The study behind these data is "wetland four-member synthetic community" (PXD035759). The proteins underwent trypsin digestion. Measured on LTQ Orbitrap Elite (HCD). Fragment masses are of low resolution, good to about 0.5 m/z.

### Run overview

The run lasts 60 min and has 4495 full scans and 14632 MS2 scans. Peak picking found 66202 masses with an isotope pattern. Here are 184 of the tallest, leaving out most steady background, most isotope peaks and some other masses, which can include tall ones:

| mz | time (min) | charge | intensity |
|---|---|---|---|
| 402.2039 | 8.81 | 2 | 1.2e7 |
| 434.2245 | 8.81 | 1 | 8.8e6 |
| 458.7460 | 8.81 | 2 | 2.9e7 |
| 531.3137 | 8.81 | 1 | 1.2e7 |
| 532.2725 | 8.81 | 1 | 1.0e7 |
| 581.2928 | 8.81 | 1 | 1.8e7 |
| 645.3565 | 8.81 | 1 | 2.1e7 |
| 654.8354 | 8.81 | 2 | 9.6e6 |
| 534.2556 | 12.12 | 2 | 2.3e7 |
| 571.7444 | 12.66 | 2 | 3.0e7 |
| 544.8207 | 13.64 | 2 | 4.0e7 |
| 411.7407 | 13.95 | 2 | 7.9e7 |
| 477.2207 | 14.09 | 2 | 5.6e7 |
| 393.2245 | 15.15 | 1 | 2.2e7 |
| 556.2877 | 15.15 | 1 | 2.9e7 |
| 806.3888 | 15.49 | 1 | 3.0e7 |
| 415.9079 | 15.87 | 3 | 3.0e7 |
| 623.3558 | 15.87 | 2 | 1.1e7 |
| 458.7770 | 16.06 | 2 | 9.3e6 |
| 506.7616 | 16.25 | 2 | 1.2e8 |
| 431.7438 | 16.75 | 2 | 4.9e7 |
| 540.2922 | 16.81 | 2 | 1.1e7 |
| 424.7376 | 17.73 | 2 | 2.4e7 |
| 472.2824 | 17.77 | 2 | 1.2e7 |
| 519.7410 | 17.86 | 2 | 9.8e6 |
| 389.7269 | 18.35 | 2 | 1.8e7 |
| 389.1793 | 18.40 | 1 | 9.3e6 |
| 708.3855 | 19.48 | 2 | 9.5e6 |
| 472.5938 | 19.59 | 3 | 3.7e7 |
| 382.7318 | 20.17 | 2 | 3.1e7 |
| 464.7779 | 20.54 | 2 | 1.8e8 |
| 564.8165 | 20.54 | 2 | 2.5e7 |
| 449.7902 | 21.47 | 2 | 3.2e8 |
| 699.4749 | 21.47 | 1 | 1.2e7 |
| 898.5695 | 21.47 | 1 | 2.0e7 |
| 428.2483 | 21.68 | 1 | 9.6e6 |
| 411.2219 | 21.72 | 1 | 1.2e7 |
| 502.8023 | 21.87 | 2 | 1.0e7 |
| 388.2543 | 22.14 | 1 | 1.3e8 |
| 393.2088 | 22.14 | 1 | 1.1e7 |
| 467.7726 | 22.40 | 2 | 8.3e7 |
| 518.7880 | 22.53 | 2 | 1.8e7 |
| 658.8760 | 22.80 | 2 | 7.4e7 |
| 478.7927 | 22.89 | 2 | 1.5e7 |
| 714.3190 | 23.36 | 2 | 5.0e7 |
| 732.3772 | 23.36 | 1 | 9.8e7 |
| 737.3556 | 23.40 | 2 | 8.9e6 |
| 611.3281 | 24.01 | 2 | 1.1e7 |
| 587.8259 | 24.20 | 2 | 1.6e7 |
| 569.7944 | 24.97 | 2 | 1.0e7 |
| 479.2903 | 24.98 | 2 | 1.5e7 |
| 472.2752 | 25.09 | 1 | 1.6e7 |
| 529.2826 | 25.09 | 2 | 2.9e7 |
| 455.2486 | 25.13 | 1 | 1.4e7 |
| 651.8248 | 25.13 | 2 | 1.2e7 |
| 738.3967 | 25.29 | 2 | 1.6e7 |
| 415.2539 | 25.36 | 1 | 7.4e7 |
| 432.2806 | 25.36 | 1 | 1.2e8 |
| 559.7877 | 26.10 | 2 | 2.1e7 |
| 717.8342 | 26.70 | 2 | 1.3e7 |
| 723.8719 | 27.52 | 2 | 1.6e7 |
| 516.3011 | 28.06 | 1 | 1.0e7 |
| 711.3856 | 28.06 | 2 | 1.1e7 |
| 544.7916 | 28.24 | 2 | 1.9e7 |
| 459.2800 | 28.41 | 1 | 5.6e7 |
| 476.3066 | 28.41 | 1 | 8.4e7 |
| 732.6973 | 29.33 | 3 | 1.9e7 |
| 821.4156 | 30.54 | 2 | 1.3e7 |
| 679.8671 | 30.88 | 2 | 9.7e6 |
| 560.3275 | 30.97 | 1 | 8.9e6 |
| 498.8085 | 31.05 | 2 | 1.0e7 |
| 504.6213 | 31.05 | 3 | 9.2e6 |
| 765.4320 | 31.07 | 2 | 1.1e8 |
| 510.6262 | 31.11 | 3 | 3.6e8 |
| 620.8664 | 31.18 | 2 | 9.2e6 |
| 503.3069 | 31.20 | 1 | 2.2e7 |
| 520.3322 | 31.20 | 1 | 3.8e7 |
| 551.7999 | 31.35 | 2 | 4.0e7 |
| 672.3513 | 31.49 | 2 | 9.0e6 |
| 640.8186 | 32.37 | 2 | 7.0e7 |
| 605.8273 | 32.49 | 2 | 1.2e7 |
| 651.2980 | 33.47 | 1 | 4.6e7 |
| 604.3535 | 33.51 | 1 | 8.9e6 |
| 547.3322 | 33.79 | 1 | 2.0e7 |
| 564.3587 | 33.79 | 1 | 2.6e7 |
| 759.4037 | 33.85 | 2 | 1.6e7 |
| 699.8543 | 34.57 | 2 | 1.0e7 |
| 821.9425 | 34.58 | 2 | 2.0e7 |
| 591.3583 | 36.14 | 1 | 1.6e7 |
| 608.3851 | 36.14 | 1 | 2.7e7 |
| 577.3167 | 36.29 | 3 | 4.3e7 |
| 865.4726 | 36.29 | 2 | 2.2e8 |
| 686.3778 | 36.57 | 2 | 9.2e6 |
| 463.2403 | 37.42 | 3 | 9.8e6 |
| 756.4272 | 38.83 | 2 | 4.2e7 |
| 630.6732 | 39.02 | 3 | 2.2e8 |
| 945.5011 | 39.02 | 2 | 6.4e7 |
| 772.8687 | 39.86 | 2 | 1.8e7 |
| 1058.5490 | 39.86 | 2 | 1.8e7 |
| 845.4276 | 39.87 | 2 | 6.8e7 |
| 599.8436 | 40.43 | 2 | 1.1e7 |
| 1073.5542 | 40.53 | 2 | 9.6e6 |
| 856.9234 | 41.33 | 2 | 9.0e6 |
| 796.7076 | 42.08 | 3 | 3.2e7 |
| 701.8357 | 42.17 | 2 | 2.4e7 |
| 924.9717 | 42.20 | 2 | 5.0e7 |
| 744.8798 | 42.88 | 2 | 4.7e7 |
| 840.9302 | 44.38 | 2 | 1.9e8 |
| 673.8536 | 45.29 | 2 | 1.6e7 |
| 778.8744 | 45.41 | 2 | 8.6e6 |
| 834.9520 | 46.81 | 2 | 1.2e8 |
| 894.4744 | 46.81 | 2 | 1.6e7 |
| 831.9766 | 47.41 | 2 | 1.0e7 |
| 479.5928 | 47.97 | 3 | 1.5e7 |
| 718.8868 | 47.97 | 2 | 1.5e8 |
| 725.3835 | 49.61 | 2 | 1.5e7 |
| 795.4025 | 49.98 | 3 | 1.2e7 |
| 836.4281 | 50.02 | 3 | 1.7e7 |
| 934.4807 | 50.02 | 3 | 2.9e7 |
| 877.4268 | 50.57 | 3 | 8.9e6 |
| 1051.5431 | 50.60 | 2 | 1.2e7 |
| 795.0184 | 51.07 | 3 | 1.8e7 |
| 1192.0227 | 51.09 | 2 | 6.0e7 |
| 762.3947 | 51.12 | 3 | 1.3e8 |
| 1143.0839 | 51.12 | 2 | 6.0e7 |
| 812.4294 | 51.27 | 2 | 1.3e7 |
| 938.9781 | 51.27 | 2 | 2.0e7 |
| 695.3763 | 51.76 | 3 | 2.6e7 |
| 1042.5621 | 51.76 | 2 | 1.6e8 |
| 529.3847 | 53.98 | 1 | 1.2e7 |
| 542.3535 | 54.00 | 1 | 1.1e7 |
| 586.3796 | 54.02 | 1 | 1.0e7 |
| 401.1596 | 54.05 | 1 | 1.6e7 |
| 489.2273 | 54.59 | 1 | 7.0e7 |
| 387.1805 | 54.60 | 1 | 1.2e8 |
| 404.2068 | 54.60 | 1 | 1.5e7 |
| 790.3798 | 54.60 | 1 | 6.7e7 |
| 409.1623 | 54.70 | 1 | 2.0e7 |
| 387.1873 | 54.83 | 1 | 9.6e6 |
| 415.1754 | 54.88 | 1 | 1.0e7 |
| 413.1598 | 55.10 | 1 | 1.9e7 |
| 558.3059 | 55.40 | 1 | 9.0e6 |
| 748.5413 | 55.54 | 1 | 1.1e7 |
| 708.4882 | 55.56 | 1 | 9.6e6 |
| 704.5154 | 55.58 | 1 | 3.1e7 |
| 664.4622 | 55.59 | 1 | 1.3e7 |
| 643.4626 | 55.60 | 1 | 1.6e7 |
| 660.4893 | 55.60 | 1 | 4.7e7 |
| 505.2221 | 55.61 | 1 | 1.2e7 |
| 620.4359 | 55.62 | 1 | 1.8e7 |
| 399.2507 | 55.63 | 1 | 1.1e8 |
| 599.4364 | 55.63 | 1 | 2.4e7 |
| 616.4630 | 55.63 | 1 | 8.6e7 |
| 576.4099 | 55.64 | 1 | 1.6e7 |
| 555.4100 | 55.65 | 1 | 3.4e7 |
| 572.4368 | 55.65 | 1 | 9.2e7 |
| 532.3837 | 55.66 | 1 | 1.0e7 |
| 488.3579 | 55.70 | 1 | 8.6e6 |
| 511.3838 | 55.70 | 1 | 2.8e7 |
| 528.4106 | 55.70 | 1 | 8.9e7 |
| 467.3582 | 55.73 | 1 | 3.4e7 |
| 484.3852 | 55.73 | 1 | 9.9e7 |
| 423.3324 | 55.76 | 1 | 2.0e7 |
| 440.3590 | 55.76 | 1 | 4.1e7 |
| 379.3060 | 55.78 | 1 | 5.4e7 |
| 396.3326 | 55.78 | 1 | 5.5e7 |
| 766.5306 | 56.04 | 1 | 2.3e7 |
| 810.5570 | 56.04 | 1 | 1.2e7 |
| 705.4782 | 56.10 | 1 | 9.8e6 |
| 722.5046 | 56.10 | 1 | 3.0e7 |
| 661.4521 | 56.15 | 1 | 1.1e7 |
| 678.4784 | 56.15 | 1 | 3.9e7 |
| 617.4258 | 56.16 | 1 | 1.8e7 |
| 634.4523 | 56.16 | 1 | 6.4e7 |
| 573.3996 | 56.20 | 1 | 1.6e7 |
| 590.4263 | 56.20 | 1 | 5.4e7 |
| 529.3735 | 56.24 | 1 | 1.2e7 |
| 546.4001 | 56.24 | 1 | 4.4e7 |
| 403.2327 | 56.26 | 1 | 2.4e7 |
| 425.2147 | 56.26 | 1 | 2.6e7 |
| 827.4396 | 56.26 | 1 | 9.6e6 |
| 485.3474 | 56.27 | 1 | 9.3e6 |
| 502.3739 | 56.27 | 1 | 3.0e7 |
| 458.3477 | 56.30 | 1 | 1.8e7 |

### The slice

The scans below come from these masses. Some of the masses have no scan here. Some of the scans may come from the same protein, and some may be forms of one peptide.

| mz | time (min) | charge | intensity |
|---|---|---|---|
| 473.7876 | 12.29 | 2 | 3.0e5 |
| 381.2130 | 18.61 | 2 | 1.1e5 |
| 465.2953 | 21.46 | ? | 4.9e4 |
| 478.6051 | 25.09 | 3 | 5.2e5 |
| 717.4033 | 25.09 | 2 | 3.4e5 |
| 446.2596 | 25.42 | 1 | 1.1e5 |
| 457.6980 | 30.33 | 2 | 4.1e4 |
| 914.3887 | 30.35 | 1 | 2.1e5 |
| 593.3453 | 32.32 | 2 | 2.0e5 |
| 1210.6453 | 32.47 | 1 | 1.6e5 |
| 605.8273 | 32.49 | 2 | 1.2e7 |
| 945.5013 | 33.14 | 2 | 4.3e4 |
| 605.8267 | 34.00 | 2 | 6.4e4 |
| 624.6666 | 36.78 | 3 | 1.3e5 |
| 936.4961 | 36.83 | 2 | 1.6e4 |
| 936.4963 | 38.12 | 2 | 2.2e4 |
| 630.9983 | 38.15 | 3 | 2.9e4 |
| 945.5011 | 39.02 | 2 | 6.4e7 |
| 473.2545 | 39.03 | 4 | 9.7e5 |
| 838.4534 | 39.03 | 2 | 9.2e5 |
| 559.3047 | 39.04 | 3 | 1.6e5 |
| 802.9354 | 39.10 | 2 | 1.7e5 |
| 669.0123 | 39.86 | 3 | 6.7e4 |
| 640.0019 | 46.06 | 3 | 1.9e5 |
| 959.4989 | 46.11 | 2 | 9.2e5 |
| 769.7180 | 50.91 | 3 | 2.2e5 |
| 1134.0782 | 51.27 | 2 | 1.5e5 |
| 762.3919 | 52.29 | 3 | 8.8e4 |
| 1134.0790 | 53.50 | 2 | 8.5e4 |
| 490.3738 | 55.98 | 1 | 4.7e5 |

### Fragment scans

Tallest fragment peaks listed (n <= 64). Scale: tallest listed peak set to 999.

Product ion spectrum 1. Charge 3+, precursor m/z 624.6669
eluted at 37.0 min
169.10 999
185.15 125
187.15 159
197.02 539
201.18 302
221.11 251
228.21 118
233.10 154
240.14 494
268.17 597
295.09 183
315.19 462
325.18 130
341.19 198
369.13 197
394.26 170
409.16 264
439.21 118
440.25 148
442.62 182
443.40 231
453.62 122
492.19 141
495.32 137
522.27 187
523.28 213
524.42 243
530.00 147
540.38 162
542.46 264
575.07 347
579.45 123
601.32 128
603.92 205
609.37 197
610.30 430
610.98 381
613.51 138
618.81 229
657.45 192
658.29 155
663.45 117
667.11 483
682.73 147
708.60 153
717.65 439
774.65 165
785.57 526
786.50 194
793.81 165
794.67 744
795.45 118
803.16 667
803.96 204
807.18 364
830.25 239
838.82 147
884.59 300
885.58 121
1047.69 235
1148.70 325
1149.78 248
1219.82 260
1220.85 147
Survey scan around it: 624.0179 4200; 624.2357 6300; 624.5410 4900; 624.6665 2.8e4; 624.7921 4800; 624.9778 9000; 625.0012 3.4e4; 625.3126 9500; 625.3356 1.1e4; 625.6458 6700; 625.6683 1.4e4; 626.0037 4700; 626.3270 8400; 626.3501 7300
Possible peptides:
  D(-18.01)VAGNTLATYVQDVKPAK (confidence 90%)
Fragment matches:
315.19 → y3
443.40 → y4
542.46 → y5
657.45 → y6
785.57 → y7
884.59 → y8
1047.69 → y9
1148.70 → y10
575.07 → y10++
1219.82 → y11
610.30 → y11++
667.11 → y12++
717.65 → y13++
774.65 → y14++
803.16 → y15++
838.82 → y16++
197.02 → b2
268.17 → b3
325.18 → b4
439.21 → b5
540.38 → b6
201.18 → y2-NH3
708.60 → y13-H2O++
522.27 → b6-H2O
523.28 → b6-NH3
169.10 → a2
240.14 → a3
524.42 → y9++ or y5-H2O
618.81 → p-H2O+++
786.50 → y7 isotope
885.58 → y8 isotope
1149.78 → y10 isotope
1220.85 → y11 isotope

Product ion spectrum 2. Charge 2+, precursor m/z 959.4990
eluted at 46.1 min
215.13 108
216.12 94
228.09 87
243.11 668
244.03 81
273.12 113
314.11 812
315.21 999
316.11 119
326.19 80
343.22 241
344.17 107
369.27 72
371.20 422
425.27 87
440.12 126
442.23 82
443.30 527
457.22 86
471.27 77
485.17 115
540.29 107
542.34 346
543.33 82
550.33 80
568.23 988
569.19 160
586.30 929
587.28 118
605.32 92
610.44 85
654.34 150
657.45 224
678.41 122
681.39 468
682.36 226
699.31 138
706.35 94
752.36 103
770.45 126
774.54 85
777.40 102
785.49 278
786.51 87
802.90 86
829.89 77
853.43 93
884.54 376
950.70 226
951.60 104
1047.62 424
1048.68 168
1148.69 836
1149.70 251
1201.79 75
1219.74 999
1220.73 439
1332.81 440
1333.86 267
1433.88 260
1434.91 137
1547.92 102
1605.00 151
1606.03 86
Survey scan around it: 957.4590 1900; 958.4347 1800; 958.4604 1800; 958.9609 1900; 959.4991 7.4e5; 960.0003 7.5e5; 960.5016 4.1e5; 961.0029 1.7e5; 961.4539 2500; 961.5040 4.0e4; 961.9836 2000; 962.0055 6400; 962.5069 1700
Against scan 1, the neutral mass is about 46.00 Da heavier. Shared peaks include scan 1's y6, y7, y8, y9, y10, y11, y11++ and y14++. Moved by the same mass: scan 1's b2 to 243.11, b3 to 314.11, b4 to 371.20, b5 to 485.17, b6 to 586.30.
Possible peptides:
  (+27.99)-DVAGNTLATYVQDVKPAK (confidence 85%)
  none of these (confidence 15%)
Fragment matches:
315.21 → y3
443.30 → y4
542.34 → y5
657.45 → y6
785.49 → y7
884.54 → y8
1047.62 → y9
1148.69 → y10
1219.74 → y11
610.44 → y11++
1332.81 → y12
1433.88 → y13
1547.92 → y14
774.54 → y14++
1605.00 → y15
243.11 → b2
314.11 → b3
371.20 → b4
485.17 → b5
586.30 → b6
699.31 → b7
770.45 → b8
425.27 → y4-H2O
1201.79 → y11-H2O
568.23 → b6-H2O
681.39 → b7-H2O
752.36 → b8-H2O
853.43 → b9-H2O
215.13 → a2
343.22 → a4
457.22 → a5
950.70 → p-H2O++
543.33 → y5 isotope
587.28 → b6 isotope
786.51 → y7 isotope
1048.68 → y9 isotope
1149.70 → y10 isotope
1220.73 → y11 isotope
1333.86 → y12 isotope
1434.91 → y13 isotope
1606.03 → y15 isotope

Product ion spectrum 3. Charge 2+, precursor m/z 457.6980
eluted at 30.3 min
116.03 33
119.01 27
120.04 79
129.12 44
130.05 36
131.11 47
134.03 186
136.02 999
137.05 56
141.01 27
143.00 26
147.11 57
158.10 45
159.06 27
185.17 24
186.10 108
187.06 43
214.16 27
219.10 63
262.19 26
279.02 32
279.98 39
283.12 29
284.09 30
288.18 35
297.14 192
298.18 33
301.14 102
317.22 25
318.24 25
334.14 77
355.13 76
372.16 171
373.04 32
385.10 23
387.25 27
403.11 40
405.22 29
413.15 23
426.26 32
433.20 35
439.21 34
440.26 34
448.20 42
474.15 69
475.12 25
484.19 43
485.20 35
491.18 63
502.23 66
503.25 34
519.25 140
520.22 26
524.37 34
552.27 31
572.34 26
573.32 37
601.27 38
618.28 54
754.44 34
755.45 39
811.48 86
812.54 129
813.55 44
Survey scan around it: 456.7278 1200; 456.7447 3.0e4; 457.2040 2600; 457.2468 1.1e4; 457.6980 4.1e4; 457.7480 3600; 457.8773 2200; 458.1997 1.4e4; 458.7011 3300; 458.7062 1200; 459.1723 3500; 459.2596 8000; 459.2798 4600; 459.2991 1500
Possible peptides:
  NADAFVYD (confidence 99%)
Fragment matches:
134.03 → y1
297.14 → y2
186.10 → b2
301.14 → b3
372.16 → b4
519.25 → b5
618.28 → b6
116.03 → y1-H2O
283.12 → b3-H2O
284.09 → b3-NH3
355.13 → b4-NH3
502.23 → b5-NH3
601.27 → b6-NH3
158.10 → a2
120.04 → immonium F
136.02 → immonium Y
373.04 → b4 isotope
520.22 → b5 isotope

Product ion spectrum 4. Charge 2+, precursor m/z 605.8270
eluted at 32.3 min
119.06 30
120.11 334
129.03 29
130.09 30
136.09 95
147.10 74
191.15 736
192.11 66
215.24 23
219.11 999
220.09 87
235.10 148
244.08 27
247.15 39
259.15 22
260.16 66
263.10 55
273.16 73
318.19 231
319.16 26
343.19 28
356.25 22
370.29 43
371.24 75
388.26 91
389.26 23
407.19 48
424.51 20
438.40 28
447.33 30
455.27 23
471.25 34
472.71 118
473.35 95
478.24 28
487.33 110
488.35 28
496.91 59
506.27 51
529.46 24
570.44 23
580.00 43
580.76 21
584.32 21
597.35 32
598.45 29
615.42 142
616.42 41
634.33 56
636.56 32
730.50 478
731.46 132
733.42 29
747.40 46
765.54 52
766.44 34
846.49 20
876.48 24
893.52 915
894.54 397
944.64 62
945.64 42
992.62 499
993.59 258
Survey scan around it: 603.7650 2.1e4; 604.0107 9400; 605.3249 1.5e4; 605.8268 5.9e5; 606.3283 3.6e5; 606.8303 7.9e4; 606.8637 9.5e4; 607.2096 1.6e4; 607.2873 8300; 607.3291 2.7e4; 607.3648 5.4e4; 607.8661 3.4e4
Possible peptides:
  AFVYDQVQIK (confidence 99%)
Fragment matches:
147.10 → y1
260.16 → y2
388.26 → y3
487.33 → y4
615.42 → y5
730.50 → y6
893.52 → y7
447.33 → y7++
992.62 → y8
496.91 → y8++
570.44 → y9++
219.11 → b2
318.19 → b3
129.03 → y1-H2O
130.09 → y1-NH3
370.29 → y3-H2O
371.24 → y3-NH3
876.48 → y7-NH3
191.15 → a2
120.11 → immonium F
136.09 → immonium Y
389.26 → y3 isotope
488.35 → y4 isotope
616.42 → y5 isotope
731.46 → y6 isotope
894.54 → y7 isotope
993.59 → y8 isotope

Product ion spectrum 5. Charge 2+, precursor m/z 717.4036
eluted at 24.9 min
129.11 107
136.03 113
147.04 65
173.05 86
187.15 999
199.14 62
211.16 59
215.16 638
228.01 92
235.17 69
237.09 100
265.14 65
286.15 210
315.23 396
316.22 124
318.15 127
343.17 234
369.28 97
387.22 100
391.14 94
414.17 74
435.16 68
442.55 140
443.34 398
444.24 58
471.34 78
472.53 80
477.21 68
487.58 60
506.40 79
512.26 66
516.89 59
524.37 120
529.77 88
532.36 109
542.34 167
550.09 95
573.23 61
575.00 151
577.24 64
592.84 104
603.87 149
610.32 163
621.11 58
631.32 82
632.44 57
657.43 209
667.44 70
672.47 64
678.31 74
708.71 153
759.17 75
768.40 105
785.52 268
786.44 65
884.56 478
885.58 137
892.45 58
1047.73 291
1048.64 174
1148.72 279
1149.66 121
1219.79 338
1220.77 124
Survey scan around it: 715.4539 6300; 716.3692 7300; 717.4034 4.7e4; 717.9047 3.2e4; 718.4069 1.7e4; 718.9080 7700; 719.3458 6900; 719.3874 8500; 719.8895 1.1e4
Compared with scan 1, the neutral mass is about 438.19 Da lighter. The peaks in common include scan 1's y6, y7, y8, y9, y10, y10++, y11 and y11++.
Possible peptides:
  TLATYVQDVKPAK (confidence 99%)
Fragment matches:
147.04 → y1
315.23 → y3
443.34 → y4
542.34 → y5
657.43 → y6
785.52 → y7
884.56 → y8
1047.73 → y9
1148.72 → y10
575.00 → y10++
1219.79 → y11
610.32 → y11++
215.16 → b2
286.15 → b3
387.22 → b4
892.45 → b8
129.11 → y1-H2O
768.40 → y7-NH3
369.28 → b4-H2O
532.36 → b5-H2O
631.32 → b6-H2O
187.15 → a2
524.37 → y5-H2O or y9++
708.71 → p-H2O++
136.03 → immonium Y
444.24 → y4 isotope
786.44 → y7 isotope
885.58 → y8 isotope
1048.64 → y9 isotope
1149.66 → y10 isotope
1220.77 → y11 isotope

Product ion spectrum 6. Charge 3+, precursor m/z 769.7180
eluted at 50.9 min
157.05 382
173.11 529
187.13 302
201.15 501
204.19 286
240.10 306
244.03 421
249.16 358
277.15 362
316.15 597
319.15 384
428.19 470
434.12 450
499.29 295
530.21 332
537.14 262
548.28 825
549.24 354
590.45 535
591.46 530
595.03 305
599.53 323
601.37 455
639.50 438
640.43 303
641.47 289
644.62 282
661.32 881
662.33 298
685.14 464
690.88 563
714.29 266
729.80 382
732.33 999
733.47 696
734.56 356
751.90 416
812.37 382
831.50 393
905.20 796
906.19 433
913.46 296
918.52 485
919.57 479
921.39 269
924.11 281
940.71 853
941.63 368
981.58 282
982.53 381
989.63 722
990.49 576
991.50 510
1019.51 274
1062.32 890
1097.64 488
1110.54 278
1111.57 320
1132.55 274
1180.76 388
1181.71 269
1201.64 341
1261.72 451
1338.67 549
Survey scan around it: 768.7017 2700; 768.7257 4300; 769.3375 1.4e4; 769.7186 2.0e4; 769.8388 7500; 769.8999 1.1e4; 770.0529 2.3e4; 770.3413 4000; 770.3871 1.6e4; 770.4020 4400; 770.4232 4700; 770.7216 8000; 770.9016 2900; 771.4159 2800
Possible peptides: no reliable match

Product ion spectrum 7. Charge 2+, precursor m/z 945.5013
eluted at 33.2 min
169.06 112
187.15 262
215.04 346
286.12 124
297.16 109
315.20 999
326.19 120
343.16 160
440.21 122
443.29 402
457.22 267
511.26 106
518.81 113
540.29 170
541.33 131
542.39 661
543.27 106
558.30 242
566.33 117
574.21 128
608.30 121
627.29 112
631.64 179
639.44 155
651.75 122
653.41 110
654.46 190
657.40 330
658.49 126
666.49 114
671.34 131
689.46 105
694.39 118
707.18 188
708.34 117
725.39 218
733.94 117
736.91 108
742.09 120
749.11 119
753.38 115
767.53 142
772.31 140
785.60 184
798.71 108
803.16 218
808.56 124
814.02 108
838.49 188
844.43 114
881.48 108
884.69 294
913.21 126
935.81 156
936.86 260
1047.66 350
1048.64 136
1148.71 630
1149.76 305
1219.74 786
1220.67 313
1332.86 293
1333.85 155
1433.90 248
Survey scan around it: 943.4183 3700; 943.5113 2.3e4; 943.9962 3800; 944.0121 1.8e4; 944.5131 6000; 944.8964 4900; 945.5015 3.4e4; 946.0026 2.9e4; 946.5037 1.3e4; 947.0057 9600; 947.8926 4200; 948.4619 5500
Relative to scan 1, this peptide measures about 18.01 Da heavier. Recurring here: that scan's y6, y7, y8, y9, y10, y11, y15++ and y16++. Moved by the same mass: that scan's b2 to 215.04, b3 to 286.12, b4 to 343.16, b5 to 457.22, b6 to 558.30.
Possible peptides:
  DVAGNTLATYVQDVKPAK (confidence 99%)
Fragment matches:
315.20 → y3
443.29 → y4
542.39 → y5
657.40 → y6
785.60 → y7
884.69 → y8
1047.66 → y9
1148.71 → y10
1219.74 → y11
1332.86 → y12
1433.90 → y13
803.16 → y15++
838.49 → y16++
215.04 → b2
286.12 → b3
343.16 → b4
457.22 → b5
558.30 → b6
671.34 → b7
297.16 → y3-H2O
639.44 → y6-H2O
767.53 → y7-H2O
440.21 → b5-NH3
540.29 → b6-H2O
653.41 → b7-H2O
654.46 → b7-NH3
725.39 → b8-NH3
187.15 → a2
543.27 → y5 isotope
658.49 → y6 isotope
1048.64 → y9 isotope
1149.76 → y10 isotope
1220.67 → y11 isotope
1333.85 → y12 isotope

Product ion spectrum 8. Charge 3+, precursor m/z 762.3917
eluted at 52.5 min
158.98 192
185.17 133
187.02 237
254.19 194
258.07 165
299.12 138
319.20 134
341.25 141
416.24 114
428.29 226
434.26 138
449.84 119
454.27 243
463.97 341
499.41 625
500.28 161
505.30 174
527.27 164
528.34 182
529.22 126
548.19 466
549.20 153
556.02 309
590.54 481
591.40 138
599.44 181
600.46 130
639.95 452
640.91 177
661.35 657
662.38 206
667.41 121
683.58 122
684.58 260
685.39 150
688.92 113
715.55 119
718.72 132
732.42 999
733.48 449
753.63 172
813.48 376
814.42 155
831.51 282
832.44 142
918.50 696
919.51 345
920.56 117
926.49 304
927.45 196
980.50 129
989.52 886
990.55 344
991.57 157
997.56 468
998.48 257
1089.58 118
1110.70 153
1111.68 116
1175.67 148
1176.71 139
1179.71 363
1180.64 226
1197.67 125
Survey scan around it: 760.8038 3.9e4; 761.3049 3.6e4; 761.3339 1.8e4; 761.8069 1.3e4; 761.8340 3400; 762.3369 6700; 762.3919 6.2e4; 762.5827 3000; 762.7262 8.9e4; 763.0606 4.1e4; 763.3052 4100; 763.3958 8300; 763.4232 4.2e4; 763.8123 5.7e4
Possible peptides:
  LANEAGEQIALSVASVALNDDGK (confidence 99%)
Fragment matches:
319.20 → y3
434.26 → y4
548.19 → y5
661.35 → y6
732.42 → y7
831.51 → y8
918.50 → y9
989.52 → y10
1175.67 → y12
185.17 → b2
299.12 → b3
428.29 → b4
926.49 → b9
463.97 → b9++
997.56 → b10
1110.70 → b11
556.02 → b11++
1197.67 → b12
599.44 → b12++
684.58 → b14++
667.41 → b7-H2O
980.50 → b10-NH3
590.54 → b12-H2O++
639.95 → b13-H2O++
528.34 → a6
416.24 → y4-H2O or y8++
499.41 → b5 or b10++
549.20 → y5 isotope
662.38 → y6 isotope
733.48 → y7 isotope
832.44 → y8 isotope
919.51 → y9 isotope
927.45 → b9 isotope
990.55 → y10 isotope
998.48 → b10 isotope
1111.68 → b11 isotope
1176.71 → y12 isotope

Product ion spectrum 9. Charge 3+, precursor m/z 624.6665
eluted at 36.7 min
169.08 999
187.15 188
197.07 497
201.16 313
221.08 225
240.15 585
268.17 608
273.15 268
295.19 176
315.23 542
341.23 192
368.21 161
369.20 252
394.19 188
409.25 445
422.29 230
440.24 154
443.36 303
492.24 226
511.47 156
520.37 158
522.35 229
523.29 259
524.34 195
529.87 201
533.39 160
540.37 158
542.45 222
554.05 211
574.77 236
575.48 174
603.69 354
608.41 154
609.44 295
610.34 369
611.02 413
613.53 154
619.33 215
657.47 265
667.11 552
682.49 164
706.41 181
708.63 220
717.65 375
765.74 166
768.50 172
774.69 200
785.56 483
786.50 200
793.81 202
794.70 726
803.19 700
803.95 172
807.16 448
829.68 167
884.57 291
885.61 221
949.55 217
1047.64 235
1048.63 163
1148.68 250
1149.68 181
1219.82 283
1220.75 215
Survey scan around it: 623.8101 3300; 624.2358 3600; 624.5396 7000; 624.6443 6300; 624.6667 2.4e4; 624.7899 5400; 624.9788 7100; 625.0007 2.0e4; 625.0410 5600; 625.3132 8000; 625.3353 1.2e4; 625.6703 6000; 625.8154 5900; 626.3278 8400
Same precursor as scan 1 and at about the same time. The peaks in common include scan 1's y10, y10++, y11, y11++, y12++, y13++, y14++ and y15++.
Possible peptides:
  D(-18.01)VAGNTLATYVQDVKPAK (confidence 85%)
  none of these (confidence 15%)
Fragment matches:
315.23 → y3
443.36 → y4
542.45 → y5
657.47 → y6
785.56 → y7
884.57 → y8
1047.64 → y9
1148.68 → y10
574.77 → y10++
1219.82 → y11
610.34 → y11++
667.11 → y12++
717.65 → y13++
774.69 → y14++
803.19 → y15++
197.07 → b2
268.17 → b3
540.37 → b6
608.41 → b12++
201.16 → y2-NH3
768.50 → y7-NH3
708.63 → y13-H2O++
829.68 → y16-H2O++
422.29 → b5-NH3
522.35 → b6-H2O
523.29 → b6-NH3
169.08 → a2
240.15 → a3
706.41 → b8-H2O or b14-H2O++
786.50 → y7 isotope
1048.63 → y9 isotope
1149.68 → y10 isotope
1220.75 → y11 isotope

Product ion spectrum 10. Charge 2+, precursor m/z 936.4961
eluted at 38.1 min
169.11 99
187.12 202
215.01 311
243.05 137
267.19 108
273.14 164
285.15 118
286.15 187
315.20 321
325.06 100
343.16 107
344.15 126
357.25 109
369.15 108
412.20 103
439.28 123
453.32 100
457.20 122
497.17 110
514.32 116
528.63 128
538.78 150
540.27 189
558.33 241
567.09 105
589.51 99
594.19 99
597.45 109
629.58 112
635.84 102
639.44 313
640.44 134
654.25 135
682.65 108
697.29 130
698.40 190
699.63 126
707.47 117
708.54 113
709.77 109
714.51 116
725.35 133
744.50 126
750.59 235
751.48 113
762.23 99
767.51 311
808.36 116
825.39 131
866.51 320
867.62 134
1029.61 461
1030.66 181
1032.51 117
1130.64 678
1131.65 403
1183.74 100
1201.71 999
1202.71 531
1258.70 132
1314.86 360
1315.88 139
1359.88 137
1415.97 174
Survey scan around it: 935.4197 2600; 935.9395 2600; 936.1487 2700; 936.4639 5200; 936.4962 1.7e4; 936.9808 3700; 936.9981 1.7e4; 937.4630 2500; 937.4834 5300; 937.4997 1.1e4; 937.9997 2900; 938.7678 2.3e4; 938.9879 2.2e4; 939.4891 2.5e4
Relative to scan 7, the neutral mass is about 18.01 Da lighter. Shared peaks include scan 7's b2, b3, b4, b5, b6 and y3. Moved by the same mass: that scan's y6 to 639.44, y7 to 767.51, y8 to 866.51, y9 to 1029.61, y10 to 1130.64.
Possible peptides:
  DVAGNTLATYVQD(-18.01)VKPAK (confidence 70%)
  none of these (confidence 30%)
Fragment matches:
315.20 → y3
639.44 → y6
767.51 → y7
866.51 → y8
1029.61 → y9
1130.64 → y10
1201.71 → y11
1314.86 → y12
1415.97 → y13
215.01 → b2
286.15 → b3
343.16 → b4
457.20 → b5
558.33 → b6
1183.74 → y11-H2O
439.28 → b5-H2O
540.27 → b6-H2O
725.35 → b8-NH3
825.39 → b9-H2O
187.12 → a2
714.51 → a8
640.44 → y6 isotope
867.62 → y8 isotope
1030.66 → y9 isotope
1131.65 → y10 isotope
1202.71 → y11 isotope
1315.88 → y12 isotope

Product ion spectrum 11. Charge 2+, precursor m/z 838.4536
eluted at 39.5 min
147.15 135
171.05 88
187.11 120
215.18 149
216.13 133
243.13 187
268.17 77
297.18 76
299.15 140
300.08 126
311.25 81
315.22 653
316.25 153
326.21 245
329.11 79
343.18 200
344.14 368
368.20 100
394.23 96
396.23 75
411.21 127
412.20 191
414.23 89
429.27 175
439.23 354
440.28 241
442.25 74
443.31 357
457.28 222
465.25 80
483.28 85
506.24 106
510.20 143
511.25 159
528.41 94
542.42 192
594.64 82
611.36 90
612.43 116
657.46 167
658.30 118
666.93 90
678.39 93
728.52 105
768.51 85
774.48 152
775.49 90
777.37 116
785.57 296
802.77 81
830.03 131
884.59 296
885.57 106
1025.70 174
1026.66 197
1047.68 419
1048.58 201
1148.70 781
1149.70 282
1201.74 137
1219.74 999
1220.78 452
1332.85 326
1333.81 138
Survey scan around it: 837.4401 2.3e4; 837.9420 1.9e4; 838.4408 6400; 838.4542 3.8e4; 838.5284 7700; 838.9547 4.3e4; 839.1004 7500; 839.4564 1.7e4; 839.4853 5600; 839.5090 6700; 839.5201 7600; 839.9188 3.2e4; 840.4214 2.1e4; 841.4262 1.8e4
Relative to scan 7, this peptide measures about 214.10 Da lighter. Recurring here: scan 7's y5, y6, y7, y8, y9, y10, y11 and y12. Shifted by that mass: that scan's b5 to 243.13 (b3 here), b6 to 344.14 (b4 here), b7 to 457.28 (b5 here).
Possible peptides:
  AGNTLATYVQDVKPAK (confidence 99%)
Fragment matches:
147.15 → y1
315.22 → y3
443.31 → y4
542.42 → y5
657.46 → y6
785.57 → y7
884.59 → y8
1047.68 → y9
1148.70 → y10
1219.74 → y11
1332.85 → y12
666.93 → y12++
243.13 → b3
344.14 → b4
457.28 → b5
528.41 → b6
297.18 → y3-H2O
768.51 → y7-NH3
1201.74 → y11-H2O
326.21 → b4-H2O
439.23 → b5-H2O
511.25 → b6-NH3
611.36 → b7-H2O
612.43 → b7-NH3
215.18 → a3
429.27 → a5
774.48 → b8-H2O or y14++
885.57 → y8 isotope
1048.58 → y9 isotope
1149.70 → y10 isotope
1220.78 → y11 isotope
1333.81 → y12 isotope

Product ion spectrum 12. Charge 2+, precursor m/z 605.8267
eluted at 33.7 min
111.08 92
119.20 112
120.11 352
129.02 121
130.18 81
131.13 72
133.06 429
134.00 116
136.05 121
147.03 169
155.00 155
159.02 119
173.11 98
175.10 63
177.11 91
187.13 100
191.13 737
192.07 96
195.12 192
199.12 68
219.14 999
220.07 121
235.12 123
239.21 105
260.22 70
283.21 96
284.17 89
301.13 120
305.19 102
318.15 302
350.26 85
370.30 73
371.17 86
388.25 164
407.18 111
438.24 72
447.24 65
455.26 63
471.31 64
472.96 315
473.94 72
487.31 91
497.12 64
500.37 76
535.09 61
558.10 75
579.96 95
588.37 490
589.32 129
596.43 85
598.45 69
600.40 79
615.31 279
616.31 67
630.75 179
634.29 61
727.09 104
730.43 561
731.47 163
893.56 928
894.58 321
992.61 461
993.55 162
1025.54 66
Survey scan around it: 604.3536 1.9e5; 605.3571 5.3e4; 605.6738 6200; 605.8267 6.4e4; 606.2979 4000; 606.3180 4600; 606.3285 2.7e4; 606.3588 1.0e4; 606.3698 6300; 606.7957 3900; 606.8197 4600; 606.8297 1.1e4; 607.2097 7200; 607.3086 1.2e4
Same precursor as scan 4. Recurring here: that scan's y2, y3, y4, y5, y6, y7, y7++ and y8.
Possible peptides:
  AFVYDQVQIK (confidence 99%)
Fragment matches:
147.03 → y1
260.22 → y2
388.25 → y3
487.31 → y4
615.31 → y5
730.43 → y6
893.56 → y7
447.24 → y7++
992.61 → y8
219.14 → b2
318.15 → b3
129.02 → y1-H2O
370.30 → y3-H2O
371.17 → y3-NH3
598.45 → y5-NH3
438.24 → y7-H2O++
191.13 → a2
120.11 → immonium F
136.05 → immonium Y
616.31 → y5 isotope
731.47 → y6 isotope
894.58 → y7 isotope
993.55 → y8 isotope

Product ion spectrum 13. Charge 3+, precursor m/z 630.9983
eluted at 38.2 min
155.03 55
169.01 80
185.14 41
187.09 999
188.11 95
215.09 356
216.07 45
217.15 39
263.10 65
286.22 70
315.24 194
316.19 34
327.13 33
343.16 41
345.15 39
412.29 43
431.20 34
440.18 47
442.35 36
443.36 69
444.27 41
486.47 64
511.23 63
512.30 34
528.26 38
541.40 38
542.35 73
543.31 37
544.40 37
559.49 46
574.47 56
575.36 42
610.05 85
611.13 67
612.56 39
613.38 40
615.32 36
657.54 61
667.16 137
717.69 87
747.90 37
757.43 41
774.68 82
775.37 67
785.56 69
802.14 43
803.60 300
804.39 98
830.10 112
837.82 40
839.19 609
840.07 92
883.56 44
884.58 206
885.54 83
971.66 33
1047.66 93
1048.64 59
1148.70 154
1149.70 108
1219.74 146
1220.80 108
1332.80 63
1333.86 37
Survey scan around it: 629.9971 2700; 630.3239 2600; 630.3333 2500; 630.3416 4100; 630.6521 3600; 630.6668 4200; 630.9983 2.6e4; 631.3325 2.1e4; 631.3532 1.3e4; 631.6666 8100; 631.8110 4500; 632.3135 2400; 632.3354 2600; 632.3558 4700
Relative to scan 7, this peptide measures about 0.99 Da heavier. Shared peaks include that scan's y6, y7, y8, y9, y10, y11, y12 and y15++.
Possible peptides:
  DVAGN(+0.98)TLATYVQDVKPAK (confidence 95%)
Fragment matches:
315.24 → y3
443.36 → y4
657.54 → y6
785.56 → y7
884.58 → y8
1047.66 → y9
1148.70 → y10
1219.74 → y11
1332.80 → y12
667.16 → y12++
717.69 → y13++
774.68 → y14++
803.60 → y15++
839.19 → y16++
215.09 → b2
286.22 → b3
343.16 → b4
830.10 → y16-H2O++
440.18 → b5-H2O
187.09 → a2
885.54 → y8 isotope
1048.64 → y9 isotope
1149.70 → y10 isotope
1220.80 → y11 isotope
1333.86 → y12 isotope

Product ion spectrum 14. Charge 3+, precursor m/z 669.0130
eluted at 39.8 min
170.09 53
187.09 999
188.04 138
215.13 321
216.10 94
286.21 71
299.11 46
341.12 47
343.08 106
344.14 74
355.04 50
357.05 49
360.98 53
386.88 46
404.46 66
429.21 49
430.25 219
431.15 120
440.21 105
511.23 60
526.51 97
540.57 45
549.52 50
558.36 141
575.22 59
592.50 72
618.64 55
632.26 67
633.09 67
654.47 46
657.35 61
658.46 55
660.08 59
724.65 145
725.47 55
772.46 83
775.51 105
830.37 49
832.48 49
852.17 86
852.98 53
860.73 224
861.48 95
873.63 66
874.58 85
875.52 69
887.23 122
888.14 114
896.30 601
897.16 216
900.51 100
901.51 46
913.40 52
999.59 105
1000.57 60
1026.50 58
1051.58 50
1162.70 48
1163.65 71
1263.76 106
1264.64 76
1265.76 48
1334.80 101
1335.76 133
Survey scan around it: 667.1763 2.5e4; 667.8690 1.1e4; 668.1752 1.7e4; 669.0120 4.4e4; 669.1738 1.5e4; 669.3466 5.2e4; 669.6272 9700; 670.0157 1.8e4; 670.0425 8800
Relative to scan 7, this peptide measures about 115.03 Da heavier. Recurring here: scan 7's b2, b3 and b4. Moved by the same mass: scan 7's y3 to 430.25 (y4 here), y4 to 558.36 (y5 here), y5 to 657.35 (y6 here), y6 to 772.46 (y7 here), y7 to 900.51 (y8 here).
Possible peptides:
  DVAGNTLATYVQDVKPAKD (confidence 99%)
Fragment matches:
430.25 → y4
558.36 → y5
657.35 → y6
772.46 → y7
386.88 → y7++
900.51 → y8
999.59 → y9
1162.70 → y10
1263.76 → y11
1334.80 → y12
860.73 → y16++
896.30 → y17++
215.13 → b2
286.21 → b3
343.08 → b4
887.23 → y17-H2O++
440.21 → b5-NH3
187.09 → a2
429.21 → a5
724.65 → y13++ or b14++
901.51 → y8 isotope
1000.57 → y9 isotope
1264.64 → y11 isotope

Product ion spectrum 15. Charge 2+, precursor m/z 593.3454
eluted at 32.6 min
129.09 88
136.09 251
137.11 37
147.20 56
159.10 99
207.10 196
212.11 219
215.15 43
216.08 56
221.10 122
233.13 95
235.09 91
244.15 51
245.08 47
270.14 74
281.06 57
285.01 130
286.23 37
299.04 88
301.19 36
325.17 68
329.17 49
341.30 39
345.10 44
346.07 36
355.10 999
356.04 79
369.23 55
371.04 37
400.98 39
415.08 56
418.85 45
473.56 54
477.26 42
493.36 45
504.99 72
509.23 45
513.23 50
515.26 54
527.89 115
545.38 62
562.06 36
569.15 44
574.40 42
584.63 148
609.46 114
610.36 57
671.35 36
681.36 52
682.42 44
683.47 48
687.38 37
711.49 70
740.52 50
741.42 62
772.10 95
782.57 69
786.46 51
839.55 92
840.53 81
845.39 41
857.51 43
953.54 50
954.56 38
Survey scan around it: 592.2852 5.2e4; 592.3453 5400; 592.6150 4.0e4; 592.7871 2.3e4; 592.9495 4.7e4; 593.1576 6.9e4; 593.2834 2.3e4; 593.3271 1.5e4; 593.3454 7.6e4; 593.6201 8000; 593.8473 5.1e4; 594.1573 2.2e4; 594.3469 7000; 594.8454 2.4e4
Possible peptides:
  VGLVKDVAGNTL (confidence 99%)
Fragment matches:
233.13 → y2
574.40 → y6
270.14 → b3
369.23 → b4
711.49 → b7
782.57 → b8
839.55 → b9
953.54 → b10
527.89 → b11++
215.15 → y2-H2O
329.17 → y3-H2O
671.35 → y7-H2O
129.09 → a2
341.30 → a4
584.63 → p-H2O++
954.56 → b10 isotope

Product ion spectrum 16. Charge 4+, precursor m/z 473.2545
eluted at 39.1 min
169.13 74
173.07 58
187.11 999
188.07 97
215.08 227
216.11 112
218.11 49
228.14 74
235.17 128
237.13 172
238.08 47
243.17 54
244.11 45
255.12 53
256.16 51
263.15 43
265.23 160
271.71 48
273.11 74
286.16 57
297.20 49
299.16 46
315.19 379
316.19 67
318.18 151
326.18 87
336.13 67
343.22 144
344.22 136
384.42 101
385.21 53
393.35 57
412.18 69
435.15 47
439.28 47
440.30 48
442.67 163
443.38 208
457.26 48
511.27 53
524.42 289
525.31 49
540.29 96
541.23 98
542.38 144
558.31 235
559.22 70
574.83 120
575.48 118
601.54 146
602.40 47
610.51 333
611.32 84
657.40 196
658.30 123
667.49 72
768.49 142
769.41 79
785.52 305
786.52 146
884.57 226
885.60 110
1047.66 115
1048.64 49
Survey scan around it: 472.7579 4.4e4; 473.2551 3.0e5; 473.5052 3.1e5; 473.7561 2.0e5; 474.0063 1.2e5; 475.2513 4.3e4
The same neutral mass as scan 7, at another charge, but 6 min later. Recurring here: scan 7's b6, y3, y4, y5, y6, y7, y8 and y9.
Possible peptides:
  DVAGNTLATYVQDVKPAK (confidence 99%)
Fragment matches:
218.11 → y2
315.19 → y3
443.38 → y4
542.38 → y5
271.71 → y5++
657.40 → y6
785.52 → y7
393.35 → y7++
884.57 → y8
1047.66 → y9
574.83 → y10++
610.51 → y11++
215.08 → b2
286.16 → b3
343.22 → b4
457.26 → b5
558.31 → b6
297.20 → y3-H2O
768.49 → y7-NH3
601.54 → y11-H2O++
439.28 → b5-H2O
440.30 → b5-NH3
540.29 → b6-H2O
541.23 → b6-NH3
187.11 → a2
524.42 → y9++ or y5-H2O
559.22 → b6 isotope
769.41 → y7-NH3 isotope
786.52 → y7 isotope
885.60 → y8 isotope
1048.64 → y9 isotope

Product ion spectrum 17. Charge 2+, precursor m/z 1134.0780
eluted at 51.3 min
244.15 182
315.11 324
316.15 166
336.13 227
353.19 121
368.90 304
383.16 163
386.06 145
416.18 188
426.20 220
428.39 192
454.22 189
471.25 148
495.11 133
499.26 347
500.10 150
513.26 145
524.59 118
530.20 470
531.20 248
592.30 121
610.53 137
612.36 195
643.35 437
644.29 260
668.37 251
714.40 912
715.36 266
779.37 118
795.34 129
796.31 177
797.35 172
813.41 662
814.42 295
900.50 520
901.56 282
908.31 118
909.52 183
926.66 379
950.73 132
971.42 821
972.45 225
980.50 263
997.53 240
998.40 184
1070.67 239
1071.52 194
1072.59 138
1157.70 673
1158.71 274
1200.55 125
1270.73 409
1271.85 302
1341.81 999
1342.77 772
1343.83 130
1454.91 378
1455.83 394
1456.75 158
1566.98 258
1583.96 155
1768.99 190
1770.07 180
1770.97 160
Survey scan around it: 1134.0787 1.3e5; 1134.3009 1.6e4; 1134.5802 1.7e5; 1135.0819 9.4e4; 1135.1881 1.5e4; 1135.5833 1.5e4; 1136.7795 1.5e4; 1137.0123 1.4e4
Against scan 8, this peptide measures about 18.01 Da lighter. Shared peaks include scan 8's b4, b9 and b10. Moved by the same mass: scan 8's y4 to 416.18, y5 to 530.20, y6 to 643.35, y7 to 714.40, y9 to 900.50.
Possible peptides:
  LANEAGEQIALSVASVALNDD(-18.01)GK (confidence 50%)
  LANEAGEQIALSVASVALND(-18.01)DGK (confidence 40%)
Fragment matches, assuming the first:
416.18 → y4
530.20 → y5
643.35 → y6
714.40 → y7
900.50 → y9
971.42 → y10
1070.67 → y11
1157.70 → y12
1270.73 → y13
1341.81 → y14
1454.91 → y15
1768.99 → y18
428.39 → b4
499.26 → b5
926.66 → b9
997.53 → b10
513.26 → y5-NH3
668.37 → b7-NH3
795.34 → b8-H2O
796.31 → b8-NH3
908.31 → b9-H2O
909.52 → b9-NH3
980.50 → b10-NH3
471.25 → a5
813.41 → y8 or b8
500.10 → b5 isotope
715.36 → y7 isotope
901.56 → y9 isotope
972.45 → y10 isotope
998.40 → b10 isotope
1071.52 → y11 isotope
1158.71 → y12 isotope
1271.85 → y13 isotope
1342.77 → y14 isotope
1455.83 → y15 isotope
1770.07 → y18 isotope

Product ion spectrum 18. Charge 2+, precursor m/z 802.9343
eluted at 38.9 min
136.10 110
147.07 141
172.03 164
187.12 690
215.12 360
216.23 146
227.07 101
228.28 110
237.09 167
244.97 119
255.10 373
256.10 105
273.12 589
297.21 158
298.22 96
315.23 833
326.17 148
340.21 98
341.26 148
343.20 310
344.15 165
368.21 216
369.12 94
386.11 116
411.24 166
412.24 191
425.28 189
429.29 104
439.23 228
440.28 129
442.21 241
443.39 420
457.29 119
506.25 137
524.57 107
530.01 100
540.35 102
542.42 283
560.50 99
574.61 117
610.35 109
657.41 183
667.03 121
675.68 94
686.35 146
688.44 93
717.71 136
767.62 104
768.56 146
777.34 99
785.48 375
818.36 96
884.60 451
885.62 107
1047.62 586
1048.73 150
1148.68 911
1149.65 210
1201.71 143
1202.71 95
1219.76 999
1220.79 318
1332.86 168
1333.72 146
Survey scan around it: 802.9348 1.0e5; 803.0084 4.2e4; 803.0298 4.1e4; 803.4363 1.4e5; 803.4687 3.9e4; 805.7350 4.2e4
Compared with scan 11, the neutral mass is about 71.04 Da lighter. Shared peaks include that scan's y6, y7, y8, y9, y10, y11, y12 and y12++. Moved by the same mass: that scan's b3 to 172.03 (b2 here), b4 to 273.12 (b3 here), b5 to 386.11 (b4 here), b6 to 457.29 (b5 here).
Possible peptides:
  GNTLATYVQDVKPAK (confidence 99%)
Fragment matches:
147.07 → y1
315.23 → y3
443.39 → y4
542.42 → y5
657.41 → y6
785.48 → y7
884.60 → y8
1047.62 → y9
524.57 → y9++
1148.68 → y10
1219.76 → y11
610.35 → y11++
1332.86 → y12
667.03 → y12++
717.71 → y13++
172.03 → b2
273.12 → b3
386.11 → b4
457.29 → b5
297.21 → y3-H2O
425.28 → y4-H2O
1201.71 → y11-H2O
255.10 → b3-H2O
368.21 → b4-H2O
439.23 → b5-H2O
540.35 → b6-H2O
429.29 → a5
136.10 → immonium Y
885.62 → y8 isotope
1048.73 → y9 isotope
1149.65 → y10 isotope
1220.79 → y11 isotope
1333.72 → y12 isotope

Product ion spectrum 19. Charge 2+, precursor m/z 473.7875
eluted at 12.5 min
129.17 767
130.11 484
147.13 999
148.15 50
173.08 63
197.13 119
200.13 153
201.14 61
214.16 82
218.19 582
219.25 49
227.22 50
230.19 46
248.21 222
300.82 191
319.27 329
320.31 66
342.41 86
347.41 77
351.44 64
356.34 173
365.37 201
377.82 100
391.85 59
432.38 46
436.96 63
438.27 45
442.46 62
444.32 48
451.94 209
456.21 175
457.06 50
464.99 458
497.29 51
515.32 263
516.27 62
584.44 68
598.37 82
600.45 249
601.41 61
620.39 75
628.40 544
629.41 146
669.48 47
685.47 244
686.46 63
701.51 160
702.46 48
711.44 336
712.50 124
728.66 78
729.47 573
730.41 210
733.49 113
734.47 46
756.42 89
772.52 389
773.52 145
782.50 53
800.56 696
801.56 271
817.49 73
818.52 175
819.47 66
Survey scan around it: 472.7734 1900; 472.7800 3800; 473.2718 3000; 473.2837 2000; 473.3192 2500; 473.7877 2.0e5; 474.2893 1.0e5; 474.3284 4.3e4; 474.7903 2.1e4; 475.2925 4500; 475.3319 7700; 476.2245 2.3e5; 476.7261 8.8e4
Possible peptides:
  GRLSTITAK (confidence 99%)
Fragment matches:
147.13 → y1
218.19 → y2
319.27 → y3
432.38 → y4
620.39 → y6
733.49 → y7
214.16 → b2
515.32 → b5
628.40 → b6
729.47 → b7
365.37 → b7++
800.56 → b8
129.17 → y1-H2O
200.13 → y2-H2O
197.13 → b2-NH3
497.29 → b5-H2O
711.44 → b7-H2O
782.50 → b8-H2O
600.45 → a6
701.51 → a7
464.99 → p-H2O++
629.41 → b6 isotope
712.50 → b7-H2O isotope
730.41 → b7 isotope
734.47 → y7 isotope
801.56 → b8 isotope

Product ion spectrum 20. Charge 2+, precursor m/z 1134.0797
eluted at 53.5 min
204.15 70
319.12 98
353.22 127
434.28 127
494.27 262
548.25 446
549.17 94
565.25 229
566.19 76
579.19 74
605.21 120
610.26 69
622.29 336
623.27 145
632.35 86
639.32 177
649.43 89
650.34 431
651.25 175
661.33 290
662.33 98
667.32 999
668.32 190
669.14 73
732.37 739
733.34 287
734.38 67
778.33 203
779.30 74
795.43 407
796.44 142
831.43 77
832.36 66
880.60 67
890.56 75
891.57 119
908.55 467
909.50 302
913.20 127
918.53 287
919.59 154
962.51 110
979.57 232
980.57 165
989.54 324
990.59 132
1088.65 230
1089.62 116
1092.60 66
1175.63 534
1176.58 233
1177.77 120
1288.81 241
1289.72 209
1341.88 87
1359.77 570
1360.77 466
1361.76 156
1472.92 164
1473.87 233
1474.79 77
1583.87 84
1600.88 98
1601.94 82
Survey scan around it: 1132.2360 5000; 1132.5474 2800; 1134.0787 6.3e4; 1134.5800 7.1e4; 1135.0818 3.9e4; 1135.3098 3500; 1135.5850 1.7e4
Possible peptides:
  LANE(-18.01)AGEQIALSVASVALNDDGK (confidence 40%)
  LANEAGE(-18.01)QIALSVASVALNDDGK (confidence 40%)
  none of these (confidence 20%)
Fragment matches, assuming the first:
204.15 → y2
319.12 → y3
434.28 → y4
548.25 → y5
661.33 → y6
732.37 → y7
831.43 → y8
918.53 → y9
989.54 → y10
1088.65 → y11
1175.63 → y12
1288.81 → y13
1359.77 → y14
1472.92 → y15
1600.88 → y16
667.32 → b7
795.43 → b8
908.55 → b9
979.57 → b10
1092.60 → b11
1583.87 → y16-NH3
649.43 → b7-H2O
650.34 → b7-NH3
778.33 → b8-NH3
890.56 → b9-H2O
891.57 → b9-NH3
962.51 → b10-NH3
639.32 → a7
880.60 → a9
549.17 → y5 isotope
651.25 → b7-NH3 isotope
662.33 → y6 isotope
668.32 → b7 isotope
733.34 → y7 isotope
779.30 → b8-NH3 isotope
796.44 → b8 isotope
909.50 → b9 isotope
919.59 → y9 isotope
980.57 → b10 isotope
990.59 → y10 isotope
1089.62 → y11 isotope
1176.58 → y12 isotope
1289.72 → y13 isotope
1360.77 → y14 isotope
1601.94 → y16 isotope

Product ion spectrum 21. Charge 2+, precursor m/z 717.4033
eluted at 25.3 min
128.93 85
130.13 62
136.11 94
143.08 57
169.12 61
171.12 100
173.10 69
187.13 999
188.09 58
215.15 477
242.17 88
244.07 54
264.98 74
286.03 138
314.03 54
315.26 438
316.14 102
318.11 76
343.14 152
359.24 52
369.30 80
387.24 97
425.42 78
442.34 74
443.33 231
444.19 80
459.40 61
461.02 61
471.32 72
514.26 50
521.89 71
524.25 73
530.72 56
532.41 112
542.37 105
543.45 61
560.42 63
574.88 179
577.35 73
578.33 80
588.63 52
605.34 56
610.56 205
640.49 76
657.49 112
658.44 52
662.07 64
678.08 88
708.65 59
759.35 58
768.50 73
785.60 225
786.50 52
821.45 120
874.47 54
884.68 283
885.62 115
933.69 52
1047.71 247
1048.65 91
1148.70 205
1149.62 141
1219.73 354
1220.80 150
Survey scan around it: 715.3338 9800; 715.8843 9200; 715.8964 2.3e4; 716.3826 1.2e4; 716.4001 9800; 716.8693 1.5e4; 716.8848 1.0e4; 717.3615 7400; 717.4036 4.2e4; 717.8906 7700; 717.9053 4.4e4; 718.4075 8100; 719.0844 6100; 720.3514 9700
The same precursor as scan 5 and at about the same time. Recurring here: that scan's y6, y7, y8, y9, y10, y10++, y11 and y11++.
Possible peptides:
  TLATYVQDVKPAK (confidence 99%)
Fragment matches:
315.26 → y3
443.33 → y4
542.37 → y5
657.49 → y6
785.60 → y7
884.68 → y8
1047.71 → y9
1148.70 → y10
574.88 → y10++
1219.73 → y11
610.56 → y11++
215.15 → b2
387.24 → b4
425.42 → y4-H2O
640.49 → y6-NH3
768.50 → y7-NH3
369.30 → b4-H2O
532.41 → b5-H2O
874.47 → b8-H2O
187.13 → a2
359.24 → a4
708.65 → p-H2O++
136.11 → immonium Y
444.19 → y4 isotope
658.44 → y6 isotope
786.50 → y7 isotope
885.62 → y8 isotope
1048.65 → y9 isotope
1149.62 → y10 isotope
1220.80 → y11 isotope

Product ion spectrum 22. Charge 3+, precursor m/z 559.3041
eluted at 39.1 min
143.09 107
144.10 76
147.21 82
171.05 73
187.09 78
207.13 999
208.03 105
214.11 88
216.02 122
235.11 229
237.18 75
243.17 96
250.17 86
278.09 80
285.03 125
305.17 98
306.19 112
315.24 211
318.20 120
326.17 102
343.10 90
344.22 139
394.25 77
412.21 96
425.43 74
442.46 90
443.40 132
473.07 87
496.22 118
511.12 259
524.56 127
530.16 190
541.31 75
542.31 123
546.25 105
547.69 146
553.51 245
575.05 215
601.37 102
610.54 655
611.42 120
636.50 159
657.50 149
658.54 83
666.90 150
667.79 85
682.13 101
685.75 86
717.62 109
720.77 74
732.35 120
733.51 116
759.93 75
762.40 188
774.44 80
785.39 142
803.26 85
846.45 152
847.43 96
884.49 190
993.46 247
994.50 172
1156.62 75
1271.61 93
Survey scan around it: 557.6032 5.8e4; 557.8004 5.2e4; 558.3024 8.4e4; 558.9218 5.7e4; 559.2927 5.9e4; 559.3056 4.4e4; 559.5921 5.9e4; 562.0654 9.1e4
Same neutral mass as scan 11, in a different charge state and at about the same time. Shared peaks include that scan's y1, y3, y4, y5, y6, y7, y8 and y12++.
Possible peptides:
  AGNTLATYVQDVKPAK (confidence 99%)
Fragment matches:
147.21 → y1
315.24 → y3
443.40 → y4
542.31 → y5
657.50 → y6
785.39 → y7
884.49 → y8
524.56 → y9++
575.05 → y10++
610.54 → y11++
666.90 → y12++
717.62 → y13++
803.26 → y15++
243.17 → b3
344.22 → b4
425.43 → y4-H2O
326.17 → b4-H2O
720.77 → b14-H2O++
601.37 → a7 or y11-H2O++
553.51 → p-H2O+++
658.54 → y6 isotope

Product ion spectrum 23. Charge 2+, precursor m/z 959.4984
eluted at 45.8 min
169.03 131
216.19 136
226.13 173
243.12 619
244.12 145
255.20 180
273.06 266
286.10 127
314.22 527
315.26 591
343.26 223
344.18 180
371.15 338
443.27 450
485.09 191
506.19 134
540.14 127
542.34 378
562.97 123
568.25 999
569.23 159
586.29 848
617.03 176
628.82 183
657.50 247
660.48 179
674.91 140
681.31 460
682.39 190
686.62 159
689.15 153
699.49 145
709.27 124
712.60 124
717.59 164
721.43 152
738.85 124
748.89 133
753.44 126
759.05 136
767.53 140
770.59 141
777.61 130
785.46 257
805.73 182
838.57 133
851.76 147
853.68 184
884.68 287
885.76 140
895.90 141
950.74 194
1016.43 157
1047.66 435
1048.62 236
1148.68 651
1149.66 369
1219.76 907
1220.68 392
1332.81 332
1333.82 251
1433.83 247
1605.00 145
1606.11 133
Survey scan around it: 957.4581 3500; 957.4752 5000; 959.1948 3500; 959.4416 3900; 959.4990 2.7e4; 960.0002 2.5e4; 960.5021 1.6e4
Same precursor as scan 2 and at about the same time. Shared peaks include scan 2's y7, y8, y9, y10, y11, y12, y13 and y15.
Possible peptides:
  (+27.99)-DVAGNTLATYVQDVKPAK (confidence 85%)
  none of these (confidence 15%)
Fragment matches:
315.26 → y3
443.27 → y4
542.34 → y5
657.50 → y6
785.46 → y7
884.68 → y8
1047.66 → y9
1148.68 → y10
1219.76 → y11
1332.81 → y12
1433.83 → y13
717.59 → y13++
1605.00 → y15
838.57 → y16++
243.12 → b2
314.22 → b3
371.15 → b4
586.29 → b6
699.49 → b7
767.53 → y7-H2O
226.13 → b2-NH3
568.25 → b6-H2O
681.31 → b7-H2O
753.44 → b8-NH3
1016.43 → b10-H2O
286.10 → a3
343.26 → a4
950.74 → p-H2O++
885.76 → y8 isotope
1048.62 → y9 isotope
1149.66 → y10 isotope
1220.68 → y11 isotope
1333.82 → y12 isotope
1606.11 → y15 isotope

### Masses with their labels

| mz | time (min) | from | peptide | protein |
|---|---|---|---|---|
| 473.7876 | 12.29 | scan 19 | GRLSTITAK | SLH domain-containing protein (B8I1Q1) |
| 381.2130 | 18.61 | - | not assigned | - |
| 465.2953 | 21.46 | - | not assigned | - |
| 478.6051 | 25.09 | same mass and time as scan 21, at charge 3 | TLATYVQDVKPAK | SLH domain-containing protein (B8I1Q1) |
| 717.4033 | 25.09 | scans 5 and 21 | TLATYVQDVKPAK | SLH domain-containing protein (B8I1Q1) |
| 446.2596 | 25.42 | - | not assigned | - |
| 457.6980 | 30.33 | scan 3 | NADAFVYD | SLH domain-containing protein (B8I1Q1) |
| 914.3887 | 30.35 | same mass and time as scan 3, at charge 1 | NADAFVYD | SLH domain-containing protein (B8I1Q1) |
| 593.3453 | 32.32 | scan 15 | VGLVKDVAGNTL | SLH domain-containing protein (B8I1Q1) |
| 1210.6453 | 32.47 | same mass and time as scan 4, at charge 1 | AFVYDQVQIK | SLH domain-containing protein (B8I1Q1) |
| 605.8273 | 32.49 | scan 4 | AFVYDQVQIK | SLH domain-containing protein (B8I1Q1) |
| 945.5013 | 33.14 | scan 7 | DVAGNTLATYVQDVKPAK | SLH domain-containing protein (B8I1Q1) |
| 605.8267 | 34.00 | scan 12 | AFVYDQVQIK | SLH domain-containing protein (B8I1Q1) |
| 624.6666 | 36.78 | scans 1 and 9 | D(-18.01)VAGNTLATYVQDVKPAK | SLH domain-containing protein (B8I1Q1) |
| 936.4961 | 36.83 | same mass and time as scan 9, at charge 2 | D(-18.01)VAGNTLATYVQDVKPAK | SLH domain-containing protein (B8I1Q1) |
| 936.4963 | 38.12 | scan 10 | DVAGNTLATYVQD(-18.01)VKPAK (uncertain) | SLH domain-containing protein (B8I1Q1), if the peptide is right |
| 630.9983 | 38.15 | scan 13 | DVAGN(+0.98)TLATYVQDVKPAK | SLH domain-containing protein (B8I1Q1) |
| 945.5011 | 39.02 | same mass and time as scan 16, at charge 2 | DVAGNTLATYVQDVKPAK | SLH domain-containing protein (B8I1Q1) |
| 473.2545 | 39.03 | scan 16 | DVAGNTLATYVQDVKPAK | SLH domain-containing protein (B8I1Q1) |
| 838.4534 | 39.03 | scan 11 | AGNTLATYVQDVKPAK | SLH domain-containing protein (B8I1Q1) |
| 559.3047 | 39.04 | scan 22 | AGNTLATYVQDVKPAK | SLH domain-containing protein (B8I1Q1) |
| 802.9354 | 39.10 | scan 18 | GNTLATYVQDVKPAK | SLH domain-containing protein (B8I1Q1) |
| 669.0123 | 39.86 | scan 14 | DVAGNTLATYVQDVKPAKD | SLH domain-containing protein (B8I1Q1) |
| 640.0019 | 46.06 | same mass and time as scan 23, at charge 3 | (+27.99)-DVAGNTLATYVQDVKPAK | SLH domain-containing protein (B8I1Q1) |
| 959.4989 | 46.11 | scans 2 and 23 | (+27.99)-DVAGNTLATYVQDVKPAK | SLH domain-containing protein (B8I1Q1) |
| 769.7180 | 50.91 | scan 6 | not assigned | - |
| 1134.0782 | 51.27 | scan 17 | LANEAGEQIALSVASVALNDD(-18.01)GK (site uncertain) | SLH domain-containing protein (B8I1Q1) |
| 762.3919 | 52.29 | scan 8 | LANEAGEQIALSVASVALNDDGK | SLH domain-containing protein (B8I1Q1) |
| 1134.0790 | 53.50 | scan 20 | LANE(-18.01)AGEQIALSVASVALNDDGK (site uncertain) | SLH domain-containing protein (B8I1Q1) |
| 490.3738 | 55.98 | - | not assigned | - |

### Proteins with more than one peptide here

- Scans 1, 2, 3, 4, 5, 7, 8, 9, 11, 12, 13, 14, 15, 16, 17, 18, 19, 20, 21, 22 and 23: 10 peptides of SLH domain-containing protein (Ccel_3398, B8I1Q1). These scans cover residues 731-767, 788-796 and 800-822 of its 974 residues. Scan 10 may belong here too.